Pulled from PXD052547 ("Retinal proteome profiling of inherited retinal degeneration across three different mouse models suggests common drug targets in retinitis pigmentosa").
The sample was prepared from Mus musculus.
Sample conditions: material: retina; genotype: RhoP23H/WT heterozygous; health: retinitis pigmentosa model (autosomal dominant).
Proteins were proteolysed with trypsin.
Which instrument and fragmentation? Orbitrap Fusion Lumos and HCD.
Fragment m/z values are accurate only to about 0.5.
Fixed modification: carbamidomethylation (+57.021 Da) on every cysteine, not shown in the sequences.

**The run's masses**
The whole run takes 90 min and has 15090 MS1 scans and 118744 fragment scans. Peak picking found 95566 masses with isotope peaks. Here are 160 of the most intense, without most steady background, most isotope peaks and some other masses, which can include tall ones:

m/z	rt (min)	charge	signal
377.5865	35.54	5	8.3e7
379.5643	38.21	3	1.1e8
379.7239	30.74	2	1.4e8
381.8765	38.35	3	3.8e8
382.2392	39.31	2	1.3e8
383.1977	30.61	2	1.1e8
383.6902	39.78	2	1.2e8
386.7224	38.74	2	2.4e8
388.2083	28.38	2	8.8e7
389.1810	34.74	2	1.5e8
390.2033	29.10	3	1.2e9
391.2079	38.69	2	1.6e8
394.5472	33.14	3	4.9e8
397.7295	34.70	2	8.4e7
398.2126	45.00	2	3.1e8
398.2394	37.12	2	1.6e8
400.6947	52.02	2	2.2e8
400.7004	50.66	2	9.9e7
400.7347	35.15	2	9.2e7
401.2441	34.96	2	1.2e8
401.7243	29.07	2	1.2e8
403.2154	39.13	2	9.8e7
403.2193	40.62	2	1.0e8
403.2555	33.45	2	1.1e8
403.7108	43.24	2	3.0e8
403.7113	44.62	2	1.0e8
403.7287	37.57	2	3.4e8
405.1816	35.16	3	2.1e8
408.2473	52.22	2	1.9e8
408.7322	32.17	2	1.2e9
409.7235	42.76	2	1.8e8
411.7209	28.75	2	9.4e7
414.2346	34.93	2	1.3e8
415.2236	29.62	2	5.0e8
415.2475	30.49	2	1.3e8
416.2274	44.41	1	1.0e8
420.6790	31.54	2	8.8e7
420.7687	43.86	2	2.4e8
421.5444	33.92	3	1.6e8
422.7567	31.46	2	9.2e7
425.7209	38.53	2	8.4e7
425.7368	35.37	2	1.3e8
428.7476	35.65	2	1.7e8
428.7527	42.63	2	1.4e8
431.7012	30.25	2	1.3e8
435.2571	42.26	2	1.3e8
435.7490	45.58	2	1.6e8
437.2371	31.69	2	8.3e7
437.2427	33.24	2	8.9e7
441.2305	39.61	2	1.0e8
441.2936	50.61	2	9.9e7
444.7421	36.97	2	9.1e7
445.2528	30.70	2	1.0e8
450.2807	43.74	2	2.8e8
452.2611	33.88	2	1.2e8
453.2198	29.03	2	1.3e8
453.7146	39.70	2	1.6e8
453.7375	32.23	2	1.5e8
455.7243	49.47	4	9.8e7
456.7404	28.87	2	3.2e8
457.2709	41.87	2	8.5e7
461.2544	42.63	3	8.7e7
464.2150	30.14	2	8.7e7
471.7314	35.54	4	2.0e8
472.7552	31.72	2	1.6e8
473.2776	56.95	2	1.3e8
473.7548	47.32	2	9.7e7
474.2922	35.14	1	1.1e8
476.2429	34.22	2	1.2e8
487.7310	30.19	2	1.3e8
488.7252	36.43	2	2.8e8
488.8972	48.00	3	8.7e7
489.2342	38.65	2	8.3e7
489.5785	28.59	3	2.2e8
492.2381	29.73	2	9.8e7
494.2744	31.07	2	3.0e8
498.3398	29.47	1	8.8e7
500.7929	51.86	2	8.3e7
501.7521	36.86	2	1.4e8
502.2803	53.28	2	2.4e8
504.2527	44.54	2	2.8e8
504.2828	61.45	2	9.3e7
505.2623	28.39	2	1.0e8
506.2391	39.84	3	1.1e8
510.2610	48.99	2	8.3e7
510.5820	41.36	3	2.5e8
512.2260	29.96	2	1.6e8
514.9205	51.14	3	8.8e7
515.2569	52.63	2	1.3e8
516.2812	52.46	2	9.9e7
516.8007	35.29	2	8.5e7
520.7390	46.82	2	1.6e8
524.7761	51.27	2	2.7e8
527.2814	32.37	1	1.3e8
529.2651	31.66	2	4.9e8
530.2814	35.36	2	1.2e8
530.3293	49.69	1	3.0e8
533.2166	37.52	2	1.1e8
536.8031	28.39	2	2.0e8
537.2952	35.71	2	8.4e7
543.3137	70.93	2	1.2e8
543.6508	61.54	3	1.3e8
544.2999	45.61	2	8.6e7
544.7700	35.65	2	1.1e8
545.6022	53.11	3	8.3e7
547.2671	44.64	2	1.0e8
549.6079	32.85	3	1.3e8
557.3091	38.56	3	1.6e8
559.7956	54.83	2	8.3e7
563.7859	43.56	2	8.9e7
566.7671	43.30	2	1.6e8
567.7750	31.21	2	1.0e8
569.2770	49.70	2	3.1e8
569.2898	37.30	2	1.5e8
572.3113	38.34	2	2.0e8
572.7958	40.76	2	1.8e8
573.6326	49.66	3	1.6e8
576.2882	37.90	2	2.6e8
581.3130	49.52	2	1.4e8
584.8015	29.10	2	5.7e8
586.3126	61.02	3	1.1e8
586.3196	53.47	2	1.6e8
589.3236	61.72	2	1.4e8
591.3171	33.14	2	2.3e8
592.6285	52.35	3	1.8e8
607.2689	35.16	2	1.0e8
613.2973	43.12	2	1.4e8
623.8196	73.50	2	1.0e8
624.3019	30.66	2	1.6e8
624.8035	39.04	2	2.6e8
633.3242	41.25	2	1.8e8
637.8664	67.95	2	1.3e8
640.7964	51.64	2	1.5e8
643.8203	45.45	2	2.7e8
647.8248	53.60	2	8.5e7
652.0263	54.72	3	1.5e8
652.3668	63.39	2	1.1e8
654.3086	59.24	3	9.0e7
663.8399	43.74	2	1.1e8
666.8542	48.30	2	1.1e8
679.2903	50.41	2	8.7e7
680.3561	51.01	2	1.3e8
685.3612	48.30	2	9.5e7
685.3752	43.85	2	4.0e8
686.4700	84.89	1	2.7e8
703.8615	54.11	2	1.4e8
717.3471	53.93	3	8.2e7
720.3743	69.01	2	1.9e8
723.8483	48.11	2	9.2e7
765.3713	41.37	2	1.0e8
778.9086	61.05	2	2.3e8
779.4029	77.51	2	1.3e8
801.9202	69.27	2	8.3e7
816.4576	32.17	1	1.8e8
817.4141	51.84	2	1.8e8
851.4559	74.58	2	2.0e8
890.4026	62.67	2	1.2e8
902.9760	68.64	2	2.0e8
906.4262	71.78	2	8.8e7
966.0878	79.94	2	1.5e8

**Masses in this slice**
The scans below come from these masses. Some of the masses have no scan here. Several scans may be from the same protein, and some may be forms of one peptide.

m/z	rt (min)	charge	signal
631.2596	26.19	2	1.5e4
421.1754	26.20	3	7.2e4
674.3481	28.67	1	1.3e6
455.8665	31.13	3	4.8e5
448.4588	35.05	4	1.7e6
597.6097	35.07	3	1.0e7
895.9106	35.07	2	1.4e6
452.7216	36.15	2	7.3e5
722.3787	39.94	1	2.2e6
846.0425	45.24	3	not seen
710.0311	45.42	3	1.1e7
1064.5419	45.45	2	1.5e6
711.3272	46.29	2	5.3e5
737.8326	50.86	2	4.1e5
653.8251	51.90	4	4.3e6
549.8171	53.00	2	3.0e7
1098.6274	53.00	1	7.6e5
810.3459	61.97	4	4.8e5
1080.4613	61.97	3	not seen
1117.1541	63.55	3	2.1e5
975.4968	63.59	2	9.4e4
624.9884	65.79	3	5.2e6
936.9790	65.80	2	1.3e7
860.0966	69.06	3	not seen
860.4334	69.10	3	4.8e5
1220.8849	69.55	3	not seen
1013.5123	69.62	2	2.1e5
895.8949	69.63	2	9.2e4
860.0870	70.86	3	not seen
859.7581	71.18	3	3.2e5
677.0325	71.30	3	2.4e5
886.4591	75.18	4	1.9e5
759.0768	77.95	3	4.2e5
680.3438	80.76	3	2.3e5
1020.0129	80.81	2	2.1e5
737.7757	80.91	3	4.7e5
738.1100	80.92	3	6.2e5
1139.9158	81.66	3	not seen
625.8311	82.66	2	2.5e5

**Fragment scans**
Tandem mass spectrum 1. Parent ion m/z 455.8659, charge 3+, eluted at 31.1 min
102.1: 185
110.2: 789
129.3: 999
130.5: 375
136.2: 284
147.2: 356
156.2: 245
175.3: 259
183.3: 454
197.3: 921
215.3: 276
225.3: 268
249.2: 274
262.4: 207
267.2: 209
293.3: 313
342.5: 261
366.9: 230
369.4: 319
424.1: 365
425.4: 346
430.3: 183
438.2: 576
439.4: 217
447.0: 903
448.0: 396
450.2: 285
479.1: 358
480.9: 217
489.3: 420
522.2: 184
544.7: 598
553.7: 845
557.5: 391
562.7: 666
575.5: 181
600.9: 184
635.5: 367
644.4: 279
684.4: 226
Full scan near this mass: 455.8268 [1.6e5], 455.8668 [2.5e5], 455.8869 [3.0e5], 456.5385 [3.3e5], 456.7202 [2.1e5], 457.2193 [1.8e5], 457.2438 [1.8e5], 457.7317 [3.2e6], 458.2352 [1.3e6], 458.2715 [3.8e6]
Proposed sequence: EAGDFYYMAGNK (confidence 60%); else FCDQMMQHLR (confidence 5%)
From: Transcription factor 20 (Tcf20, Q9EPQ8), if the peptide is right
Fragment annotation, taking the likeliest candidate:
m/z 147.2: y1
m/z 489.3: b8^2+
m/z 553.7: b10^2+
m/z 102.1: a1
m/z 342.5: y6^2+ or b6^2+
m/z 424.1: y7^2+ or b7^2+
m/z 450.2: precursor-H2O^3+
m/z 136.2: imm Y

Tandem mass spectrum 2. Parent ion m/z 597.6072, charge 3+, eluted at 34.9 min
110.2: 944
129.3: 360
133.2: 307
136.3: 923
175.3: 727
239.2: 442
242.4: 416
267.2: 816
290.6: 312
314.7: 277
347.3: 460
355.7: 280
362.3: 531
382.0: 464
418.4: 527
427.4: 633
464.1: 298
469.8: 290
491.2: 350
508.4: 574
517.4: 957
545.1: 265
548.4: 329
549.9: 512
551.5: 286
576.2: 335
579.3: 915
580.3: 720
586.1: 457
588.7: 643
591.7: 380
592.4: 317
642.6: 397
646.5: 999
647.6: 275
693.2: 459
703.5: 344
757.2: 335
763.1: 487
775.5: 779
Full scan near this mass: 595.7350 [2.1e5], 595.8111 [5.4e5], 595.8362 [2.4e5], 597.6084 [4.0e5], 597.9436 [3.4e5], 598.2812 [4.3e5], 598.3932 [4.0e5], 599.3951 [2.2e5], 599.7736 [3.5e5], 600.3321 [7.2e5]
Proposed sequence: HELQANCYEEVKDR (confidence 99%)
From: Cofilin-1 (Cfl1, P18760)
Fragment annotation:
m/z 175.3: y1
m/z 418.4: y3
m/z 517.4: y4
m/z 646.5: y5
m/z 775.5: y6
m/z 469.8: y7^2+
m/z 549.9: y8^2+
m/z 642.6: y10^2+
m/z 763.1: y12^2+
m/z 267.2: b2
m/z 508.4: b4
m/z 579.3: b5
m/z 347.3: b6^2+
m/z 427.4: b7^2+
m/z 239.2: a2
m/z 551.5: a5
m/z 591.7: precursor-H2O^3+
m/z 110.2: imm H
m/z 136.3: imm Y
m/z 647.6: y5 iso1

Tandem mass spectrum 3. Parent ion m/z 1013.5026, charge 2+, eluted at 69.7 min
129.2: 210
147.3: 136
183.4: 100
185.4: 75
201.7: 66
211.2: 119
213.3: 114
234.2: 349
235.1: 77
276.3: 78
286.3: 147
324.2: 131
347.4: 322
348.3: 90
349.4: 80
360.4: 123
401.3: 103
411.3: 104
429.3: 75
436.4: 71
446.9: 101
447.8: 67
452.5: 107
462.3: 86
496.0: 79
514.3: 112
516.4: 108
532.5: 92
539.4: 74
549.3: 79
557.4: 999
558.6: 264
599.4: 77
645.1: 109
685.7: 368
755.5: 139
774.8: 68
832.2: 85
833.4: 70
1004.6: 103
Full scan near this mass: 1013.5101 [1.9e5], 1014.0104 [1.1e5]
Proposed sequence: DGIDDESYGQ[+0.9840]IFKPIISK (confidence 70%); else DGIDDESYGQIFKPIISK selected as M+1 (confidence 25%)
From: Histone deacetylase 2 (Hdac2, P70288)
Fragment annotation, taking the likeliest candidate:
m/z 147.3: y1
m/z 234.2: y2
m/z 347.4: y3
m/z 557.4: y5
m/z 685.7: y6
m/z 286.3: b3
m/z 401.3: b4
m/z 516.4: b5
m/z 129.2: y1-H2O
m/z 539.4: y5-H2O
m/z 1004.6: precursor-H2O^2+
m/z 558.6: y5 iso1

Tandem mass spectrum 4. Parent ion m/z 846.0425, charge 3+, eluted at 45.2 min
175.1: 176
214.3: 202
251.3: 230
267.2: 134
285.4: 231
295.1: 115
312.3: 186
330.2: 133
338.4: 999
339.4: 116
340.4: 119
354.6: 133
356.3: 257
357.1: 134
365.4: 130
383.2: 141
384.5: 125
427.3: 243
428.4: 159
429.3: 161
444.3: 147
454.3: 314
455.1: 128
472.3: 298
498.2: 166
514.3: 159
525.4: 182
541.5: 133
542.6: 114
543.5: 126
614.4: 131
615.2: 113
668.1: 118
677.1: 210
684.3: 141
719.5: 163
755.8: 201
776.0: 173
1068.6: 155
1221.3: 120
Proposed sequence: GGGSAAAAAAAAASGGAGSDNSVEHSDYR selected as M+1 (confidence 85%)
From: Pre-B-cell leukemia transcription factor 1 (Pbx1, P41778)
Fragment annotation:
m/z 175.1: y1
m/z 338.4: y2
m/z 677.1: y5
m/z 1221.3: y10
m/z 776.0: y15^2+
m/z 330.2: b5
m/z 472.3: b7
m/z 543.5: b8
m/z 383.2: b6-H2O
m/z 454.3: b7-H2O
m/z 541.5: b16-H2O^2+
m/z 614.4: b9 or b18^2+
m/z 455.1: b7-H2O iso1

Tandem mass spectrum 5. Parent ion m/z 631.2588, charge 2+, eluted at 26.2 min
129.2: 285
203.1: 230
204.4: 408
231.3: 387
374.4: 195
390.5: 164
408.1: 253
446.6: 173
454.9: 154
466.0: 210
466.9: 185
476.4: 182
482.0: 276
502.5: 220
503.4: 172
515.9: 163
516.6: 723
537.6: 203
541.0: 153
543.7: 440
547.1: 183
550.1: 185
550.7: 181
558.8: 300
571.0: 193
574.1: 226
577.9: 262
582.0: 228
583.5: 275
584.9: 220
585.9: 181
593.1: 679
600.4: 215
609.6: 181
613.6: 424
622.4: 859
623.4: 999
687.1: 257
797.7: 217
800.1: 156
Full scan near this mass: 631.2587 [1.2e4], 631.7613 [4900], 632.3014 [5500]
Proposed sequence: TEDTQHCGEGK (confidence 95%)
From: Sodium-coupled neutral amino acid transporter 3 (Slc38a3, Q9DCP2)
Fragment annotation:
m/z 204.4: y2
m/z 390.5: y4
m/z 516.6: y9^2+
m/z 231.3: b2
m/z 129.2: y1-H2O
m/z 203.1: a2
m/z 622.4: precursor-H2O^2+

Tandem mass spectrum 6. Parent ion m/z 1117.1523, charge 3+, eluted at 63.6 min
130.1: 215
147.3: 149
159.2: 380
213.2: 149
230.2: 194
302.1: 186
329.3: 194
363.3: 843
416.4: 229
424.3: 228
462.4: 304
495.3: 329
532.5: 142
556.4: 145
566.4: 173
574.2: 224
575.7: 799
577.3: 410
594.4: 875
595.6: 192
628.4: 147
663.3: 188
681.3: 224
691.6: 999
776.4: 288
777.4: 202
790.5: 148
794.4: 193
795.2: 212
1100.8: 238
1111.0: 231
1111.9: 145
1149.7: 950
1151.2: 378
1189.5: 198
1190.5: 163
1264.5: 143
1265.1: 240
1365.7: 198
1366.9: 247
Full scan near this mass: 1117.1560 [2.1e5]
Proposed sequence: ASAGHAVSITQDDGGADDWETDPDFVNDVSEK selected as M+1 (confidence 90%)
From: Src substrate cortactin (Cttn, Q60598)
Fragment annotation:
m/z 147.3: y1
m/z 363.3: y3
m/z 462.4: y4
m/z 577.3: y5
m/z 691.6: y6
m/z 790.5: y7
m/z 1149.7: y10
m/z 575.7: y10^2+
m/z 1365.7: y12
m/z 230.2: b3
m/z 424.3: b5
m/z 495.3: b6
m/z 594.4: b7
m/z 1100.8: b22^2+
m/z 663.3: b8-H2O
m/z 776.4: b9-H2O
m/z 566.4: a7
m/z 1111.0: precursor-H2O^3+
m/z 595.6: b7 iso1

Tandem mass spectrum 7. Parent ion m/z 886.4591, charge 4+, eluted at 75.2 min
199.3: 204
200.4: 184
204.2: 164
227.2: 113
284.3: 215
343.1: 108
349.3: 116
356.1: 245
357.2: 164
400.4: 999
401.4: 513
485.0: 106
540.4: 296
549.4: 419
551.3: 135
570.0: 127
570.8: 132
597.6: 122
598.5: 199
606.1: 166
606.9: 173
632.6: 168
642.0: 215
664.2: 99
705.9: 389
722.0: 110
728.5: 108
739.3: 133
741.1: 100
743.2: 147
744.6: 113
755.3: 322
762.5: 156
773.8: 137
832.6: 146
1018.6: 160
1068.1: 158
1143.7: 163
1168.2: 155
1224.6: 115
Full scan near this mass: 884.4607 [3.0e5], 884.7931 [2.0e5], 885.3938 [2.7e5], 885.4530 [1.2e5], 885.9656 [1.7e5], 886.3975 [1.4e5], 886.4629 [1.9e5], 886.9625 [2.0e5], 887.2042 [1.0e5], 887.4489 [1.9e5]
Proposed sequence: QSKPVTTPEEIAQVATISANGDKDIGNIISDAMK selected as M+1 (confidence 65%); else QSKPVTTPEEIAQ[+0.9840]VATISANGDKDIGNIISDAMK (confidence 5%); else QSKPVTTPEEIAQVATISAN[+0.9840]GDKDIGNIISDAMK (confidence 5%); else Q[+0.9840]SKPVTTPEEIAQVATISANGDKDIGNIISDAMK (confidence 5%)
From: 60 kDa heat shock protein, mitochondrial (Hspd1, P63038)
Fragment annotation, taking the likeliest candidate:
m/z 349.3: y3
m/z 551.3: y5
m/z 664.2: y6
m/z 540.4: b5
m/z 485.0: b9^2+
m/z 549.4: b10^2+
m/z 606.1: b11^2+
m/z 755.3: b14^2+

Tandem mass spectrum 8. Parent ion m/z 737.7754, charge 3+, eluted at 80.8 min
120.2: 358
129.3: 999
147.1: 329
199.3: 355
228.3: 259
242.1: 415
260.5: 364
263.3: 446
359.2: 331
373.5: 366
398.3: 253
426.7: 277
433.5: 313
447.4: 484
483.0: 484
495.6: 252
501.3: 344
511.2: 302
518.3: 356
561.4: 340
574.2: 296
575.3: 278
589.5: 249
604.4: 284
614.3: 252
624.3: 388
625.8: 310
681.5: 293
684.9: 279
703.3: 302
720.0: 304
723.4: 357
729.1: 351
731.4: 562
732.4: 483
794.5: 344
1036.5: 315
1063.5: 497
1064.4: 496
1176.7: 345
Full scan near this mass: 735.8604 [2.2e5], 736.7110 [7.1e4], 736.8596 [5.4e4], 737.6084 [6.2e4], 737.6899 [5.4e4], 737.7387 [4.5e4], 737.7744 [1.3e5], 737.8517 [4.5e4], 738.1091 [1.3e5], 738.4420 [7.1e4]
Proposed sequence: IKPTALIGVAAIGGAFTEQILK (confidence 99%)
From: NADP-dependent malic enzyme (Me1, P06801)
Fragment annotation:
m/z 147.1: y1
m/z 373.5: y3
m/z 501.3: y4
m/z 731.4: y6
m/z 1063.5: y10
m/z 1176.7: y11
m/z 242.1: b2
m/z 511.2: b5
m/z 447.4: b9^2+
m/z 483.0: b10^2+
m/z 518.3: b11^2+
m/z 624.3: b6 or y12^2+
m/z 794.5: b8 or y16^2+
m/z 120.2: imm F

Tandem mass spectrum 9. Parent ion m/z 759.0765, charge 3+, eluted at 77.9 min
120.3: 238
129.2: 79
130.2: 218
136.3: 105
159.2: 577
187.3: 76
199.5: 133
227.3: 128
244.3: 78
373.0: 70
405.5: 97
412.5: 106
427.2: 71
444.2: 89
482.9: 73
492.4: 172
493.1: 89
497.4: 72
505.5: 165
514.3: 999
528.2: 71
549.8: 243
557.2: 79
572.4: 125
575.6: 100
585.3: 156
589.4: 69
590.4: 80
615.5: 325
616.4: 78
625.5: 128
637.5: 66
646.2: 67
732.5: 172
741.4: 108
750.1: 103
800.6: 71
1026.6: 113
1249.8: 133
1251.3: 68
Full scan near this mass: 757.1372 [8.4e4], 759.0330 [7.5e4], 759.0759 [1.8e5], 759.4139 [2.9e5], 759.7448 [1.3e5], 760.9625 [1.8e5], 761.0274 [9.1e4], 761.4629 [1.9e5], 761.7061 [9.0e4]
Proposed sequence: KEDLVFIFWAPENAPLK[+43.0058]SK (confidence 80%)
From: Cofilin-1 (Cfl1, P18760), if the peptide is right
Fragment annotation:
m/z 405.5: y3
m/z 615.5: y5
m/z 800.6: y7
m/z 1026.6: y9
m/z 187.3: b3^2+
m/z 732.5: b6
m/z 1249.8: b10
m/z 625.5: b10^2+
m/z 129.2: y1-H2O
m/z 130.2: y1-NH3
m/z 120.3: imm F
m/z 159.2: imm W

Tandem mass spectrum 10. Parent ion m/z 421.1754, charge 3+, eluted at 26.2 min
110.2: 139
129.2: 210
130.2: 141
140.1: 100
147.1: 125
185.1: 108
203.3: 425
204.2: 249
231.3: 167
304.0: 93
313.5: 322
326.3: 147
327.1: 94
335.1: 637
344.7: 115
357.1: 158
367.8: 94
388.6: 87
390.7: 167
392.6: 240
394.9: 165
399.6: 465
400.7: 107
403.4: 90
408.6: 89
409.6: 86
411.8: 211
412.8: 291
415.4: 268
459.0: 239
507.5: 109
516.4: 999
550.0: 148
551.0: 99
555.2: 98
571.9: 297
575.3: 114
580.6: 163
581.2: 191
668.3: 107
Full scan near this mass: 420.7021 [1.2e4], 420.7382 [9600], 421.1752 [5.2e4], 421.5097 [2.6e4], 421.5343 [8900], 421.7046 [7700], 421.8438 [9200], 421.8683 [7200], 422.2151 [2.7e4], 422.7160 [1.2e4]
Proposed sequence: TEDTQHCGEGK (confidence 99%)
From: Sodium-coupled neutral amino acid transporter 3 (Slc38a3, Q9DCP2)
Fragment annotation:
m/z 147.1: y1
m/z 408.6: y7^2+
m/z 459.0: y8^2+
m/z 516.4: y9^2+
m/z 231.3: b2
m/z 575.3: b5
m/z 357.1: b6^2+
m/z 129.2: y1-H2O
m/z 203.3: a2
m/z 415.4: precursor-H2O^3+
m/z 110.2: imm H

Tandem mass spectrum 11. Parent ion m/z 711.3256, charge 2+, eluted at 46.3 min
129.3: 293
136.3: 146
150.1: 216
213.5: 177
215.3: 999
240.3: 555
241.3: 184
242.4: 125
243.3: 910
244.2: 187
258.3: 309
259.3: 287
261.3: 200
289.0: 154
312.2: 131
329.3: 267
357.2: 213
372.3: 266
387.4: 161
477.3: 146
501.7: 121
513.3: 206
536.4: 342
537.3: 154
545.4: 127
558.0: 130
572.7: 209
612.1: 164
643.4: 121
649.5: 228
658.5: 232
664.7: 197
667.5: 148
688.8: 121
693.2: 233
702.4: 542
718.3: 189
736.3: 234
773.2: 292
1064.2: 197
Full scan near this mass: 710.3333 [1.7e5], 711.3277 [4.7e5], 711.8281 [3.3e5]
Proposed sequence: LEEEGQSLKEEM (confidence 99%)
From: Glial fibrillary acidic protein (Gfap, P03995)
Fragment annotation:
m/z 150.1: y1
m/z 536.4: y4
m/z 649.5: y5
m/z 736.3: y6
m/z 243.3: b2
m/z 372.3: b3
m/z 261.3: y2-H2O
m/z 215.3: a2
m/z 702.4: precursor-H2O^2+
m/z 537.3: y4 iso1

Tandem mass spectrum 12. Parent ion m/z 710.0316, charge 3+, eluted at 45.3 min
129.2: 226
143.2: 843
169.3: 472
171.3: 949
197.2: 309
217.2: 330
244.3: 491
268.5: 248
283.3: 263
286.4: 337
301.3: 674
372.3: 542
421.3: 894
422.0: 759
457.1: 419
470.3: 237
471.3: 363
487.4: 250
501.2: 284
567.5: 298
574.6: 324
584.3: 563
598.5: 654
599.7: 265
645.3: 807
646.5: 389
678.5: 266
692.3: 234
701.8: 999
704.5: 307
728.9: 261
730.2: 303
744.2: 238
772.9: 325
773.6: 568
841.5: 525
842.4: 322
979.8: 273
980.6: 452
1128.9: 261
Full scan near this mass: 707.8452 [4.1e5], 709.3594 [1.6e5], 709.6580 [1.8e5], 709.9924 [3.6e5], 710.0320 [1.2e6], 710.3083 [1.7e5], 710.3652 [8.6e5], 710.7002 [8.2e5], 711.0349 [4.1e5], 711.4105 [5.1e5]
Proposed sequence: VADGQISTEVSEAPVASDKPK (confidence 99%)
From: Sodium- and chloride-dependent GABA transporter 1 (Slc6a1, P31648)
Fragment annotation:
m/z 244.3: y2
m/z 372.3: y3
m/z 487.4: y4
m/z 574.6: y5
m/z 645.3: y6
m/z 841.5: y8
m/z 421.3: y8^2+
m/z 457.1: y9^2+
m/z 1128.9: y11
m/z 772.9: y15^2+
m/z 979.8: y19^2+
m/z 171.3: b2
m/z 286.4: b3
m/z 471.3: b5
m/z 584.3: b6
m/z 501.2: b10^2+
m/z 129.2: y1-H2O
m/z 470.3: y4-NH3
m/z 567.5: b6-NH3
m/z 143.2: a2
m/z 842.4: y8 iso1

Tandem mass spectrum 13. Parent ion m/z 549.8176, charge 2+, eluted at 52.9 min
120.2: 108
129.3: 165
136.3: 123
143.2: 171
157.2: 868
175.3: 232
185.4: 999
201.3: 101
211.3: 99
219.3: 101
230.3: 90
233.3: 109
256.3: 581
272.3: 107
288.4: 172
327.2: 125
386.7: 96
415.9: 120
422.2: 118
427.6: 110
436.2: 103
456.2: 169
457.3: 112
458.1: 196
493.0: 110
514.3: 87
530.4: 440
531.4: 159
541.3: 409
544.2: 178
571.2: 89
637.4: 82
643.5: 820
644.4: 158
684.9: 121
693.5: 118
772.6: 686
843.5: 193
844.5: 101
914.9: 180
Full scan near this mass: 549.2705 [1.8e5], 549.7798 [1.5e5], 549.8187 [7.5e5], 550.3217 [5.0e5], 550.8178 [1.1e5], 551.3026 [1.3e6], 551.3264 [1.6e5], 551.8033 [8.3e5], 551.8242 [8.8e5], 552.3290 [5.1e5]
Proposed sequence: ALAAELNQLR (confidence 99%)
From: Glial fibrillary acidic protein (Gfap, P03995)
Fragment annotation:
m/z 175.3: y1
m/z 288.4: y2
m/z 530.4: y4
m/z 643.5: y5
m/z 772.6: y6
m/z 843.5: y7
m/z 914.9: y8
m/z 458.1: y8^2+
m/z 514.3: y9^2+
m/z 185.4: b2
m/z 256.3: b3
m/z 327.2: b4
m/z 157.2: a2 or y1-H2O
m/z 541.3: precursor-H2O^2+
m/z 531.4: y4 iso1
m/z 644.4: y5 iso1
m/z 844.5: y7 iso1

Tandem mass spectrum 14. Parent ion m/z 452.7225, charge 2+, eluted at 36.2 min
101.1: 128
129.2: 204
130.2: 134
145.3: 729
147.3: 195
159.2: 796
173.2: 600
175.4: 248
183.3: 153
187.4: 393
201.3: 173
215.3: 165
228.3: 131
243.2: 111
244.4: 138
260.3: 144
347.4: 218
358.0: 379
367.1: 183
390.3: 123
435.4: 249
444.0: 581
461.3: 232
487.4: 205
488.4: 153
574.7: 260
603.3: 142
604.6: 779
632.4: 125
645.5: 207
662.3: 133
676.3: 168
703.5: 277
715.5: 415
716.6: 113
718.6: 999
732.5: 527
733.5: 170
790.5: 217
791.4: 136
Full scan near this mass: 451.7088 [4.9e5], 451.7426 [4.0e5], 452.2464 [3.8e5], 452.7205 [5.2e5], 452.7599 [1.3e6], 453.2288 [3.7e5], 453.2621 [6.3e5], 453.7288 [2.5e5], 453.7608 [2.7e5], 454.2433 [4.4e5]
Proposed sequence: ENGTENLK (confidence 65%); else LEDEDRK (confidence 5%)
From: Histone-lysine N-methyltransferase 2A (Kmt2a, P55200), if the peptide is right
Fragment annotation, taking the likeliest candidate:
m/z 147.3: y1
m/z 260.3: y2
m/z 604.6: y5
m/z 244.4: b2
m/z 645.5: b6
m/z 444.0: precursor-H2O^2+

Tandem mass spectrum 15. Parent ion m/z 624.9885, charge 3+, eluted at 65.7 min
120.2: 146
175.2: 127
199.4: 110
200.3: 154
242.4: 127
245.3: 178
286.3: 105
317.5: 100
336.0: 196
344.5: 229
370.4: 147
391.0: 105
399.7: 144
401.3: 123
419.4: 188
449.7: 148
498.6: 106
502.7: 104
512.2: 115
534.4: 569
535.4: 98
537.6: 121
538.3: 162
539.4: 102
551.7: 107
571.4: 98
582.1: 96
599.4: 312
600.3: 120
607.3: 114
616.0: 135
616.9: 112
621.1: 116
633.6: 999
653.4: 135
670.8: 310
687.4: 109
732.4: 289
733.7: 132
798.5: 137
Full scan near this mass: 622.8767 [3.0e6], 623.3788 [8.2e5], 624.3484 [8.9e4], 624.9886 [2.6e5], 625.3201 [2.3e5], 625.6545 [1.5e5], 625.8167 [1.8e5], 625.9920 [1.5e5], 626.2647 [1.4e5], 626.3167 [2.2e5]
Proposed sequence: LQQTQAQVDEVVDIMR (confidence 99%)
From: Vesicle-associated membrane protein 2 (Vamp2, P63044)
Fragment annotation:
m/z 175.2: y1
m/z 419.4: y3
m/z 534.4: y4
m/z 633.6: y5
m/z 317.5: y5^2+
m/z 732.4: y6
m/z 538.3: y9^2+
m/z 242.4: b2
m/z 370.4: b3
m/z 599.4: b5
m/z 798.5: b7
m/z 449.7: b8^2+
m/z 621.1: b11^2+
m/z 670.8: b12^2+
m/z 401.3: y3-H2O
m/z 653.4: b6-NH3
m/z 571.4: b10^2+ or a5
m/z 535.4: y4 iso1
m/z 600.3: b5 iso1

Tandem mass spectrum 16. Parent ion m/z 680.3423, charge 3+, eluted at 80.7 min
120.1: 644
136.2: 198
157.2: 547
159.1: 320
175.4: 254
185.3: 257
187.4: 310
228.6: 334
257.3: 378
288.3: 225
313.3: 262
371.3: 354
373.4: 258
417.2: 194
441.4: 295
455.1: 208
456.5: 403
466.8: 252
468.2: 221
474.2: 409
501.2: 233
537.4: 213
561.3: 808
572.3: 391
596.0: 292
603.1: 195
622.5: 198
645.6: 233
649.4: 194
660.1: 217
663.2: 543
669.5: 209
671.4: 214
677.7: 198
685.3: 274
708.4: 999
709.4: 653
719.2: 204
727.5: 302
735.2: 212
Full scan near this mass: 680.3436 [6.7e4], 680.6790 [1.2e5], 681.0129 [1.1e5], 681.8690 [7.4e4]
Proposed sequence: AIQQMLFQNQEFSWLR (confidence 99%)
From: Sodium-coupled neutral amino acid transporter 3 (Slc38a3, Q9DCP2)
Fragment annotation:
m/z 175.4: y1
m/z 288.3: y2
m/z 474.2: y3
m/z 561.3: y4
m/z 708.4: y5
m/z 677.7: y10^2+
m/z 185.3: b2
m/z 313.3: b3
m/z 441.4: b4
m/z 572.3: b5
m/z 685.3: b6
m/z 157.2: a2 or y1-H2O
m/z 120.1: imm F
m/z 159.1: imm W

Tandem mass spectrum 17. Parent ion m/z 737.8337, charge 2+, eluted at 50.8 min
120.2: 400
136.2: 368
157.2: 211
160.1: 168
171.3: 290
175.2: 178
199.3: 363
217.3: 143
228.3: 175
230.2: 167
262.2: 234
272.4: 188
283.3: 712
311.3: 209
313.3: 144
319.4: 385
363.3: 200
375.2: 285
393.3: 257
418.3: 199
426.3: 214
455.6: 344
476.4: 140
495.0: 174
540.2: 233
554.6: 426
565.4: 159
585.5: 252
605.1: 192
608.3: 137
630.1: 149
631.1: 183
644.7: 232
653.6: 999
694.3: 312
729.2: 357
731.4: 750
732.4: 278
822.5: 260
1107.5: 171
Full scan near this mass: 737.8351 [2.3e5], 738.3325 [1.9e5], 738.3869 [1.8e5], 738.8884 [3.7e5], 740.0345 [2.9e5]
Proposed sequence: FYDNIQEM[+15.9949]VGSR (confidence 99%)
From: Sodium- and chloride-dependent GABA transporter 1 (Slc6a1, P31648)
Fragment annotation:
m/z 175.2: y1
m/z 262.2: y2
m/z 319.4: y3
m/z 418.3: y4
m/z 565.4: y5
m/z 694.3: y6
m/z 822.5: y7
m/z 311.3: b2
m/z 426.3: b3
m/z 540.2: b4
m/z 653.6: b5
m/z 157.2: y1-H2O
m/z 283.3: a2
m/z 729.2: precursor-H2O^2+
m/z 136.2: imm Y

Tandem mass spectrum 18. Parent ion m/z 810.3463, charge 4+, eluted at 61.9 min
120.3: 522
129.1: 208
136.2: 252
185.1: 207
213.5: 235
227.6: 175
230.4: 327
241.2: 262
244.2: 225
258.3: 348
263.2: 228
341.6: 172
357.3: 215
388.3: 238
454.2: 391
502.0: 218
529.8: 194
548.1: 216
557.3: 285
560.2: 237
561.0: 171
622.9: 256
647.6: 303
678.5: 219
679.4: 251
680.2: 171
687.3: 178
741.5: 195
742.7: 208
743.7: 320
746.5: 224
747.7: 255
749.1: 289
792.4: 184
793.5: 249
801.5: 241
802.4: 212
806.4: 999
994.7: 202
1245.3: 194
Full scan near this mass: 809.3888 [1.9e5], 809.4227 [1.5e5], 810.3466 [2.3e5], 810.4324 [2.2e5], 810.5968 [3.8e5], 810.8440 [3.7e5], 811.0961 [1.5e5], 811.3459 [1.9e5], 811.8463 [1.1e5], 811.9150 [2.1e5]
Proposed sequence: QEFDTMEDHAGDYTLLQDQEGDMDHGLK (confidence 60%)
From: Microtubule-associated protein tau (Mapt, P10637), if the peptide is right
Fragment annotation:
m/z 454.2: y4
m/z 227.6: y4^2+
m/z 622.9: y11^2+
m/z 743.7: y13^2+
m/z 994.7: y26^3+
m/z 258.3: b2
m/z 129.1: y1-H2O
m/z 241.2: b2-NH3
m/z 230.4: a2
m/z 120.3: imm F
m/z 136.2: imm Y

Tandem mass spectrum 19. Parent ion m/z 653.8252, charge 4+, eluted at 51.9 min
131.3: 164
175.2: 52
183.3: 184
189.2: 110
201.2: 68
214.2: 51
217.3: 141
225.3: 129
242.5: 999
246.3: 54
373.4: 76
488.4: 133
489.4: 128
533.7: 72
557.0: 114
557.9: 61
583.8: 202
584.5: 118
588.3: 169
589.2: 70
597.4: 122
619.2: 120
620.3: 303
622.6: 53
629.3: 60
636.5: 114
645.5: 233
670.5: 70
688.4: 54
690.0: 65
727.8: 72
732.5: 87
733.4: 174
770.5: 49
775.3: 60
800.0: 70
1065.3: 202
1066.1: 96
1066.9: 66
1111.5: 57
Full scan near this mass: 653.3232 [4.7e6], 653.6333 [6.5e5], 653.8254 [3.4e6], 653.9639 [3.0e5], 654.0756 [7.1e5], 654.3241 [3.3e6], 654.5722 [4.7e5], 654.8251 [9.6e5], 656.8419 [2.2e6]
Proposed sequence: none found

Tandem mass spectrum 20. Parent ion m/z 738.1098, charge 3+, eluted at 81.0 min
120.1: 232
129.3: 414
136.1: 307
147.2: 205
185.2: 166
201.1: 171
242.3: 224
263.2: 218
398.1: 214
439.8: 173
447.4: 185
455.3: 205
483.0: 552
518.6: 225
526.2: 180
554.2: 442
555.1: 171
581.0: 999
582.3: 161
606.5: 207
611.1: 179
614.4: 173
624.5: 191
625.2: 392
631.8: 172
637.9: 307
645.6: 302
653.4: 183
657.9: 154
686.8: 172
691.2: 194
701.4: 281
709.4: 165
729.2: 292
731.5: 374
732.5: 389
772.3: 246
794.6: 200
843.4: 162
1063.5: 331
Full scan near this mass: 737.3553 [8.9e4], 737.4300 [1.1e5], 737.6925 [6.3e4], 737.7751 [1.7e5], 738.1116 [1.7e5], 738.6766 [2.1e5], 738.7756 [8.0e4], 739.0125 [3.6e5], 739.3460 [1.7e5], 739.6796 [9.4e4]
Proposed sequence: IKPTALIGVAAIGGAFTEQILK selected as M+1 (confidence 75%)
From: NADP-dependent malic enzyme (Me1, P06801), if the peptide is right
Fragment annotation:
m/z 147.2: y1
m/z 731.5: y6
m/z 439.8: y7^2+
m/z 1063.5: y10
m/z 709.4: y14^2+
m/z 624.5: b6
m/z 398.1: b8^2+
m/z 447.4: b9^2+
m/z 483.0: b10^2+
m/z 518.6: b11^2+
m/z 631.8: b14^2+
m/z 794.6: y16^2+ or b8
m/z 120.1: imm F

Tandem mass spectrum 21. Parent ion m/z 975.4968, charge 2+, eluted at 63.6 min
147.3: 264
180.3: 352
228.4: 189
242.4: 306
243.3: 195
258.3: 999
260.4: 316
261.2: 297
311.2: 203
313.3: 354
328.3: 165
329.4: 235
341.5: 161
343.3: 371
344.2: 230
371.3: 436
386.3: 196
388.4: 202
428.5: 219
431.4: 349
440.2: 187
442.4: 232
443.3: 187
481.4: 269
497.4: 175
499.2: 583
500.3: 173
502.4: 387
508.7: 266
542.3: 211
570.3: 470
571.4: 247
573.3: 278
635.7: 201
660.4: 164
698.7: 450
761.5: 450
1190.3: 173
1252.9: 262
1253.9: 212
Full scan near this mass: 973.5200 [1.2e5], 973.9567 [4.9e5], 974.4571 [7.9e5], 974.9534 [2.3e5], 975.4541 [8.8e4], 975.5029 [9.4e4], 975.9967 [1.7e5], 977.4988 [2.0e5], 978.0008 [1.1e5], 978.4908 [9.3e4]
Proposed sequence: ADALQAGASQFETSAAK[+43.0058]LK (confidence 90%)
From: Vesicle-associated membrane protein 2 (Vamp2, P63044) (or a close relative)
Fragment annotation:
m/z 147.3: y1
m/z 260.4: y2
m/z 431.4: y3
m/z 502.4: y4
m/z 573.3: y5
m/z 660.4: y6
m/z 761.5: y7
m/z 1252.9: y11
m/z 258.3: b3
m/z 371.3: b4
m/z 499.2: b5
m/z 570.3: b6
m/z 698.7: b8
m/z 242.4: y2-H2O
m/z 481.4: b5-H2O
m/z 343.3: a4
m/z 542.3: a6
m/z 500.3: b5 iso1
m/z 1253.9: y11 iso1

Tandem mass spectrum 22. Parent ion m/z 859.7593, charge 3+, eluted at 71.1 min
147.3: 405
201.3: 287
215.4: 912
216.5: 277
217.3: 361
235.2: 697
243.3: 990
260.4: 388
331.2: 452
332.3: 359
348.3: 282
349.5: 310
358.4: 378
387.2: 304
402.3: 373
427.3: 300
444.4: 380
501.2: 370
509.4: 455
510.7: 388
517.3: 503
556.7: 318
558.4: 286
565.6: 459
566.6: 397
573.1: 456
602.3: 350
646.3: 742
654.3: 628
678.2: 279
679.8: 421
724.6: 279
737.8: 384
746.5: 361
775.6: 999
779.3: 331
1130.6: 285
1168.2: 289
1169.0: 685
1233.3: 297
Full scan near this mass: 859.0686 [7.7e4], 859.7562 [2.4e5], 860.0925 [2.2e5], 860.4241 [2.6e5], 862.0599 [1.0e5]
Proposed sequence: IEDSQPHIPLIDDTDLEEDAALK (confidence 99%)
From: Plasma membrane calcium-transporting ATPase 2 (Atp2b2, Q9R0K7)
Fragment annotation:
m/z 147.3: y1
m/z 260.4: y2
m/z 331.2: y3
m/z 402.3: y4
m/z 517.3: y5
m/z 646.3: y6
m/z 775.6: y7
m/z 724.6: y13^2+
m/z 1168.2: y21^2+
m/z 243.3: b2
m/z 358.4: b3
m/z 509.4: b9^2+
m/z 1130.6: b10
m/z 679.8: b12^2+
m/z 737.8: b13^2+
m/z 427.3: b4-H2O
m/z 215.4: a2
m/z 779.3: y21^3+ or b14-H2O^2+

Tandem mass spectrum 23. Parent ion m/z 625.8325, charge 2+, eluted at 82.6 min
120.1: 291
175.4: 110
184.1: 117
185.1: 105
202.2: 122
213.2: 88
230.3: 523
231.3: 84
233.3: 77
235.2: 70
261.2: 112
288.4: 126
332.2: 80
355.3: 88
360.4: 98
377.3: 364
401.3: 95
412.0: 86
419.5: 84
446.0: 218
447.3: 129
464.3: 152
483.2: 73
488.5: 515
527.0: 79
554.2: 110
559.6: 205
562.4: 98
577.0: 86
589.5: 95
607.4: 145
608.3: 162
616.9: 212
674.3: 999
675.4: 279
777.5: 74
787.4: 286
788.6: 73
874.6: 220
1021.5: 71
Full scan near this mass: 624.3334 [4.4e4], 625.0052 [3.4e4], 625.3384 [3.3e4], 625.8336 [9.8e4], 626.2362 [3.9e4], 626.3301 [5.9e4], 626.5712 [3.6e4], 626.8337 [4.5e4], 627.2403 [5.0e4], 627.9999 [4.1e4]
Proposed sequence: NDFSIWSILR (confidence 99%)
From: Oxysterol-binding protein-related protein 1 (Osbpl1a, Q91XL9)
Fragment annotation:
m/z 175.4: y1
m/z 288.4: y2
m/z 401.3: y3
m/z 488.5: y4
m/z 674.3: y5
m/z 787.4: y6
m/z 874.6: y7
m/z 230.3: b2
m/z 377.3: b3
m/z 464.3: b4
m/z 213.2: b2-NH3
m/z 360.4: b3-NH3
m/z 447.3: b4-NH3
m/z 202.2: a2
m/z 616.9: precursor-H2O^2+
m/z 120.1: imm F
m/z 675.4: y5 iso1
m/z 788.6: y6 iso1

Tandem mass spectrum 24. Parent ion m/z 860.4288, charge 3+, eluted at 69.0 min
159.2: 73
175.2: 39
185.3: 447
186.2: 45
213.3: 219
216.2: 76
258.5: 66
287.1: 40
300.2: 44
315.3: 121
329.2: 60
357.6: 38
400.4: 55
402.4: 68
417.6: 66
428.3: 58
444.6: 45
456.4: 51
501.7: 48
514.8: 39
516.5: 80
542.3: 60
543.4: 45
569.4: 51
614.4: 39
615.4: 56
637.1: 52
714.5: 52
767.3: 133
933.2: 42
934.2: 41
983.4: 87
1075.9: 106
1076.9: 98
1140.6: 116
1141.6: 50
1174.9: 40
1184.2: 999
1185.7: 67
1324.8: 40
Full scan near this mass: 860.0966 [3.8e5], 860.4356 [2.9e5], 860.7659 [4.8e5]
Proposed sequence: VLSGAWVGFEHAGFQ[+0.9840]GQQYVLER (confidence 30%); else VLSGAWVGFEHAGFQGQ[+0.9840]QYVLER (confidence 25%); else VLSGAWVGFEHAGFQGQQ[+0.9840]YVLER (confidence 25%)
From: Beta-crystallin A4 (Cryba4, Q9JJV0), if the peptide is right
Fragment annotation, taking the likeliest candidate:
m/z 175.2: y1
m/z 516.5: y4
m/z 767.3: y13^2+
m/z 983.4: y17^2+
m/z 1140.6: y20^2+
m/z 1184.2: y21^2+
m/z 213.3: b2
m/z 300.2: b3
m/z 428.3: b5
m/z 614.4: b6
m/z 185.3: a2
m/z 159.2: imm W

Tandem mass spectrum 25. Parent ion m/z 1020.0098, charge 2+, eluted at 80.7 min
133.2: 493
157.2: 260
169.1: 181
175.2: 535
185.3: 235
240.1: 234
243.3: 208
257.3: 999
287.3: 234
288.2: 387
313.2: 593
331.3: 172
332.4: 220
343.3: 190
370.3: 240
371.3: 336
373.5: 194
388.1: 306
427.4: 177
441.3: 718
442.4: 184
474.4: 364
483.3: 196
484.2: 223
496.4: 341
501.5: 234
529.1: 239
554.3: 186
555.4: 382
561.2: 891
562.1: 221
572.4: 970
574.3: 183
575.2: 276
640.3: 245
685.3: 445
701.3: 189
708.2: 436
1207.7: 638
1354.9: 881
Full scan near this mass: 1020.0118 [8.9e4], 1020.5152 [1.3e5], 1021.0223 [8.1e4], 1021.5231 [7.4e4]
The same neutral mass as scan 16, in a different charge state and at about the same time. Recurring here: that scan's b4, b5, b6, y1, y2, y3, y4 and y5.
Proposed sequence: AIQQMLFQNQEFSWLR (confidence 99%)
From: Sodium-coupled neutral amino acid transporter 3 (Slc38a3, Q9DCP2)
Fragment annotation:
m/z 175.2: y1
m/z 288.2: y2
m/z 474.4: y3
m/z 561.2: y4
m/z 708.2: y5
m/z 1207.7: y9
m/z 1354.9: y10
m/z 185.3: b2
m/z 313.2: b3
m/z 441.3: b4
m/z 572.4: b5
m/z 685.3: b6
m/z 554.3: b5-H2O
m/z 555.4: b5-NH3
m/z 157.2: a2 or y1-H2O
m/z 442.4: b4 iso1
m/z 562.1: y4 iso1

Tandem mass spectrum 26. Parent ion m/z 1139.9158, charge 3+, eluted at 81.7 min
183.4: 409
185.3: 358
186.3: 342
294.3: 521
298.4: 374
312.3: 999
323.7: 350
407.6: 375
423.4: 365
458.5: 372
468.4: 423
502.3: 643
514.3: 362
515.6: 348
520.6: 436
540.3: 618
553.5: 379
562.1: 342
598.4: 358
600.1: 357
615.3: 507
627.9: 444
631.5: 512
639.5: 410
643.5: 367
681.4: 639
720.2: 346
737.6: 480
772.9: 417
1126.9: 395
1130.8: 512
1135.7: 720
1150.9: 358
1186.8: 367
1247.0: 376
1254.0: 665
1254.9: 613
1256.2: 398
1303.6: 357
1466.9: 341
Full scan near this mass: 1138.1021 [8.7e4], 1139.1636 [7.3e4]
Proposed sequence: LALYTACGGVNPQQCLPITLDVGTENEELLK selected as M+1 (confidence 55%)
From: NADP-dependent malic enzyme (Me1, P06801), if the peptide is right
Fragment annotation:
m/z 502.3: y4
m/z 631.5: y5
m/z 185.3: b2
m/z 298.4: b3

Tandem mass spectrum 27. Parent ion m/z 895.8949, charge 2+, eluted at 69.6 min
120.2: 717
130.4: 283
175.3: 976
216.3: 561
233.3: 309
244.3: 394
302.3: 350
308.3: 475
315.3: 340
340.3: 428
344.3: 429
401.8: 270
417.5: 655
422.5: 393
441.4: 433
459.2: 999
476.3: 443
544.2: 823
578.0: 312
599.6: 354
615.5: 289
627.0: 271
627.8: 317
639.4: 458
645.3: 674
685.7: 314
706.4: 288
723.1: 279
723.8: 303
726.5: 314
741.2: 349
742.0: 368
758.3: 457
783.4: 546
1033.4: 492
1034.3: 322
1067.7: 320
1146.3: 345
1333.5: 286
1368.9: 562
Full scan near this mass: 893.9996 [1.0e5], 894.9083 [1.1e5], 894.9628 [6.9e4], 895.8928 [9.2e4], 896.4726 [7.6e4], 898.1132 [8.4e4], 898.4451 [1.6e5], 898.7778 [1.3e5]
Proposed sequence: SGAQDWIYSGSYWDR (confidence 99%)
From: Oxysterol-binding protein-related protein 1 (Osbpl1a, Q91XL9)
Fragment annotation:
m/z 175.3: y1
m/z 476.3: y3
m/z 639.4: y4
m/z 726.5: y5
m/z 783.4: y6
m/z 1033.4: y8
m/z 1146.3: y9
m/z 216.3: b3
m/z 344.3: b4
m/z 459.2: b5
m/z 645.3: b6
m/z 758.3: b7
m/z 441.4: b5-H2O
m/z 1034.3: y8 iso1

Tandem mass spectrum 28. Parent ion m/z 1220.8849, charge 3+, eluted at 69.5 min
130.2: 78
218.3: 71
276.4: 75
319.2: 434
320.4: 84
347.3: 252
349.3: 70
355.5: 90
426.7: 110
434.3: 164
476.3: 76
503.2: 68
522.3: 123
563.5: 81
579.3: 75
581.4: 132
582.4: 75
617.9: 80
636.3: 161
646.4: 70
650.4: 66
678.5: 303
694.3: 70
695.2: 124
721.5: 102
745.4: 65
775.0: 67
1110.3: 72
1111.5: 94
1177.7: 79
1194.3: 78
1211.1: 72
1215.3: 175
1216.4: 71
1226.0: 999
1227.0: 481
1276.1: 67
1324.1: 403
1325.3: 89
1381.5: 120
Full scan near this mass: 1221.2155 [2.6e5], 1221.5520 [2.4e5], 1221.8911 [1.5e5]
Proposed sequence: CWSSDTYNPVPGVMHGVPSSN[+0.9840]NYQGGFGTTLMAK (confidence 30%); else CWSSDTYNPVPGVMHGVPSSNN[+0.9840]YQGGFGTTLMAK (confidence 25%); else CWSSDTYNPVPGVMHGVPSSNNYQGGFGTTLMAK selected as M+1 (confidence 15%); else CWSSDTYNPVPGVMHGVPSSNNYQ[+0.9840]GGFGTTLMAK (confidence 15%)
From: 3-hydroxyisobutyrate dehydrogenase, mitochondrial (Hibadh, Q99L13), if the peptide is right
Fragment annotation, taking the likeliest candidate:
m/z 218.3: y2
m/z 349.3: y3
m/z 563.5: y5
m/z 721.5: y7
m/z 1177.7: y23^2+
m/z 1226.0: y24^2+
m/z 1324.1: y26^2+
m/z 1381.5: y27^2+
m/z 347.3: b2
m/z 434.3: b3
m/z 636.3: b5
m/z 1111.5: b9
m/z 130.2: y1-NH3
m/z 646.4: y6-H2O
m/z 503.2: b4-H2O
m/z 319.2: a2
m/z 1215.3: precursor-H2O^3+

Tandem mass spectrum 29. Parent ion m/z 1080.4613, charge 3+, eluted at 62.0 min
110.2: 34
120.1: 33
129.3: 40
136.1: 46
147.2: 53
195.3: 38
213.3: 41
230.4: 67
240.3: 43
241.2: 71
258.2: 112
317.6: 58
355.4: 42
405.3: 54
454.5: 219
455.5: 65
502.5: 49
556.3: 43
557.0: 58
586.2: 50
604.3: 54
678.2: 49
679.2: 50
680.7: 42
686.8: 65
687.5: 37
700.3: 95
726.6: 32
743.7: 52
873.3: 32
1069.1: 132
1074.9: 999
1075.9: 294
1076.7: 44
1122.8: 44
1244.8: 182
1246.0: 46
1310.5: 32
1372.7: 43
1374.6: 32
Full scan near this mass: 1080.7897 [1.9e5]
Proposed sequence: QEFDTMEDHAGDYTLLQDQEGDMDHGLK selected as M+1 (confidence 90%)
From: Microtubule-associated protein tau (Mapt, P10637)
Fragment annotation:
m/z 147.2: y1
m/z 454.5: y4
m/z 700.3: y6
m/z 1372.7: y12
m/z 743.7: y13^2+
m/z 679.2: y18^3+
m/z 258.2: b2
m/z 405.3: b3
m/z 129.3: y1-H2O
m/z 240.3: b2-H2O
m/z 241.2: b2-NH3
m/z 604.3: b5-NH3
m/z 230.4: a2
m/z 110.2: imm H
m/z 120.1: imm F
m/z 136.1: imm Y
m/z 455.5: y4 iso1

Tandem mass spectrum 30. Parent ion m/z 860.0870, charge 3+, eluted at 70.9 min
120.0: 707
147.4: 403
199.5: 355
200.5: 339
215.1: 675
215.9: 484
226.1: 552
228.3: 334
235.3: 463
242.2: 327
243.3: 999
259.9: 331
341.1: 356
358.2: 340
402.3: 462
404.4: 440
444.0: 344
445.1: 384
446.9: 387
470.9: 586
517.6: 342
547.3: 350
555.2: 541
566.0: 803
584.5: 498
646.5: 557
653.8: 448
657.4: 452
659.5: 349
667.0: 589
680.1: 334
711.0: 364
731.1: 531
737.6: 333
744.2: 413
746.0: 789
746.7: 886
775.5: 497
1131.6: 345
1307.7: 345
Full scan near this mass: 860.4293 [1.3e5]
Relative to scan 22, the neutral mass is about 0.98 Da heavier. Shared peaks include that scan's b2, b3, y1, y4, y5, y6 and y7.
Proposed sequence: IEDSQ[+0.9840]PHIPLIDDTDLEEDAALK (confidence 65%); else IEDSQPHIPLIDDTDLEEDAALK selected as M+1 (confidence 20%)
From: Plasma membrane calcium-transporting ATPase 2 (Atp2b2, Q9R0K7)
Fragment annotation, taking the likeliest candidate:
m/z 147.4: y1
m/z 402.3: y4
m/z 517.6: y5
m/z 646.5: y6
m/z 775.5: y7
m/z 243.3: b2
m/z 358.2: b3
m/z 1131.6: b10
m/z 242.2: y2-H2O
m/z 215.1: a2
m/z 445.1: y8^2+ or b4

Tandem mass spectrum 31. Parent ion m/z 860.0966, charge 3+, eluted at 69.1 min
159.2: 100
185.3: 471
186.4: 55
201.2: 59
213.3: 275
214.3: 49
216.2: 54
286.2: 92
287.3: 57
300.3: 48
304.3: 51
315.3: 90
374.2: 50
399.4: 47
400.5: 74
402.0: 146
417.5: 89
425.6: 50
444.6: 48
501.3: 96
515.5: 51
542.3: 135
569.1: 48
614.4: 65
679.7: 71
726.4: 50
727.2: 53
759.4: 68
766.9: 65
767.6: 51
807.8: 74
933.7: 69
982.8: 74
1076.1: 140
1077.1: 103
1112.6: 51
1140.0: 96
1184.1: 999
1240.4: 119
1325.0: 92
Proposed sequence: VLSGAWVGFEHAGFQGQQYVLER (confidence 99%)
From: Beta-crystallin A4 (Cryba4, Q9JJV0)
Fragment annotation:
m/z 304.3: y2
m/z 417.5: y3
m/z 679.7: y5
m/z 807.8: y6
m/z 1325.0: y11
m/z 933.7: y16^2+
m/z 1076.1: y18^2+
m/z 1240.4: y22^2+
m/z 213.3: b2
m/z 300.3: b3
m/z 614.4: b6
m/z 286.2: y2-H2O
m/z 399.4: y3-H2O
m/z 185.3: a2
m/z 159.2: imm W

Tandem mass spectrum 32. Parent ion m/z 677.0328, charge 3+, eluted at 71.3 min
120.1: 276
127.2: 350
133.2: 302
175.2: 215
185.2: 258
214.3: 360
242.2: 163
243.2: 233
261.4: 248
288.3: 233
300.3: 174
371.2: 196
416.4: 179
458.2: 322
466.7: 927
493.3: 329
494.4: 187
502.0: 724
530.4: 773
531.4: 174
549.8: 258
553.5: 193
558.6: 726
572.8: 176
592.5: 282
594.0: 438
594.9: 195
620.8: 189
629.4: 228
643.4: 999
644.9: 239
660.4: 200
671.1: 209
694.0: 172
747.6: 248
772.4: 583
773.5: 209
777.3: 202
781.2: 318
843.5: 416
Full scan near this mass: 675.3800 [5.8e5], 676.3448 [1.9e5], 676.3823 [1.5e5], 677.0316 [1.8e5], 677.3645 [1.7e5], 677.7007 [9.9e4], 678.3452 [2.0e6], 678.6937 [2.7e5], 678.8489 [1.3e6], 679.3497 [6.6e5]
Compared with scan 13, this peptide measures about 930.46 Da heavier. Recurring here: that scan's y1, y2, y4, y5, y6, y7 and y8^2+.
Proposed sequence: FLEQQNK[+43.0058]ALAAELNQLR (confidence 75%)
From: Glial fibrillary acidic protein (Gfap, P03995), if the peptide is right
Fragment annotation:
m/z 175.2: y1
m/z 288.3: y2
m/z 416.4: y3
m/z 530.4: y4
m/z 643.4: y5
m/z 772.4: y6
m/z 843.5: y7
m/z 458.2: y8^2+
m/z 261.4: b2
m/z 502.0: b8^2+
m/z 558.6: b9^2+
m/z 594.0: b10^2+
m/z 694.0: b12^2+
m/z 747.6: y13-H2O^2+
m/z 243.2: b2-H2O
m/z 629.4: b11^2+ or b5-NH3
m/z 671.1: precursor-H2O^3+
m/z 120.1: imm F
m/z 531.4: y4 iso1
m/z 773.5: y6 iso1

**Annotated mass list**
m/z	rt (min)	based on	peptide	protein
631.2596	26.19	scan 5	TEDTQHCGEGK	Slc38a3
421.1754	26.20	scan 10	TEDTQHCGEGK	Slc38a3
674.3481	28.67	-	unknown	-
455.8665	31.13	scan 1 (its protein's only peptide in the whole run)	EAGDFYYMAGNK (uncertain)	Tcf20, if the peptide is right (rests on one peptide)
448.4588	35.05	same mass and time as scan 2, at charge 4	HELQANCYEEVKDR	Cfl1
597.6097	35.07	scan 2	HELQANCYEEVKDR	Cfl1
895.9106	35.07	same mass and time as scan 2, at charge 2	HELQANCYEEVKDR	Cfl1
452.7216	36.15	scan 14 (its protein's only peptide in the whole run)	ENGTENLK (uncertain)	Kmt2a, if the peptide is right (rests on one peptide)
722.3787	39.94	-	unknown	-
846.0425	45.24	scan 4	GGGSAAAAAAAAASGGAGSDNSVEHSDYR selected as M+1	Pbx1
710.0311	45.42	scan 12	VADGQISTEVSEAPVASDKPK	Slc6a1
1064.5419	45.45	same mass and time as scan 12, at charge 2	VADGQISTEVSEAPVASDKPK	Slc6a1
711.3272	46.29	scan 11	LEEEGQSLKEEM	Gfap
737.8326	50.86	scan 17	FYDNIQEM[+15.9949]VGSR	Slc6a1
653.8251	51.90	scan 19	unknown	-
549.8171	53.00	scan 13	ALAAELNQLR	Gfap
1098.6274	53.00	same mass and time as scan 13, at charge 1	ALAAELNQLR	Gfap
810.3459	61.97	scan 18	QEFDTMEDHAGDYTLLQDQEGDMDHGLK (uncertain)	Mapt, if the peptide is right
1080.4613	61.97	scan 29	QEFDTMEDHAGDYTLLQDQEGDMDHGLK selected as M+1	Mapt
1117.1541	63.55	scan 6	ASAGHAVSITQDDGGADDWETDPDFVNDVSEK selected as M+1	Cttn
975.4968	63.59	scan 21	ADALQAGASQFETSAAK[+43.0058]LK	Vamp2 (or a close relative)
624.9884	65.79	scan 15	LQQTQAQVDEVVDIMR	Vamp2
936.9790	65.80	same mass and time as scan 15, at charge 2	LQQTQAQVDEVVDIMR	Vamp2
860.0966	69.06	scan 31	VLSGAWVGFEHAGFQGQQYVLER	Cryba4
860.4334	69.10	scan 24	VLSGAWVGFEHAGFQ[+0.9840]GQQYVLER (only a guess)	Cryba4, if the peptide is right
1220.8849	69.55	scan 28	CWSSDTYNPVPGVMHGVPSSN[+0.9840]NYQGGFGTTLMAK (only a guess)	Hibadh, if the peptide is right
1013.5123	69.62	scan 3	DGIDDESYGQ[+0.9840]IFKPIISK (uncertain)	Hdac2
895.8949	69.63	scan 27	SGAQDWIYSGSYWDR	Osbpl1a
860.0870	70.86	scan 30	IEDSQ[+0.9840]PHIPLIDDTDLEEDAALK (uncertain)	Atp2b2
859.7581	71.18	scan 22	IEDSQPHIPLIDDTDLEEDAALK	Atp2b2
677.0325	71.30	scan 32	FLEQQNK[+43.0058]ALAAELNQLR (uncertain)	Gfap, if the peptide is right
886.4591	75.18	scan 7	QSKPVTTPEEIAQVATISANGDKDIGNIISDAMK selected as M+1 (modification uncertain)	Hspd1
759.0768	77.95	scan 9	KEDLVFIFWAPENAPLK[+43.0058]SK (uncertain)	Cfl1, if the peptide is right
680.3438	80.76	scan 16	AIQQMLFQNQEFSWLR	Slc38a3
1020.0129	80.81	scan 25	AIQQMLFQNQEFSWLR	Slc38a3
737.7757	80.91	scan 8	IKPTALIGVAAIGGAFTEQILK	Me1
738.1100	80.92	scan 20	IKPTALIGVAAIGGAFTEQILK selected as M+1 (uncertain)	Me1, if the peptide is right
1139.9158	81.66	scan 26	LALYTACGGVNPQQCLPITLDVGTENEELLK selected as M+1 (uncertain)	Me1, if the peptide is right
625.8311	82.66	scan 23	NDFSIWSILR	Osbpl1a

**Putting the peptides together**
- Scans 5, 10, 16 and 25: 2 peptides of Sodium-coupled neutral amino acid transporter 3 (Slc38a3, Q9DCP2). These scans cover residues 35-45 and 392-407 of its 505 residues.
- Scans 11 and 13: 2 peptides of Glial fibrillary acidic protein (Gfap, P03995). These scans cover residues 93-102 and 328-339 of its 430 residues. Scan 32 may belong here too.
- Scans 12 and 17: 2 peptides of Sodium- and chloride-dependent GABA transporter 1 (Slc6a1, P31648). These scans cover residues 8-28 and 480-491 of its 599 residues.
- Scans 15 and 21: 2 peptides of Vesicle-associated membrane protein 2 (Vamp2, P63044). These scans cover residues 32-47 and 67-85 of its 116 residues. 1 of the peptides could also come from a close relative.
- Scans 23 and 27: 2 peptides of Oxysterol-binding protein-related protein 1 (Osbpl1a, Q91XL9). These scans cover residues 545-554 and 927-941 of its 950 residues.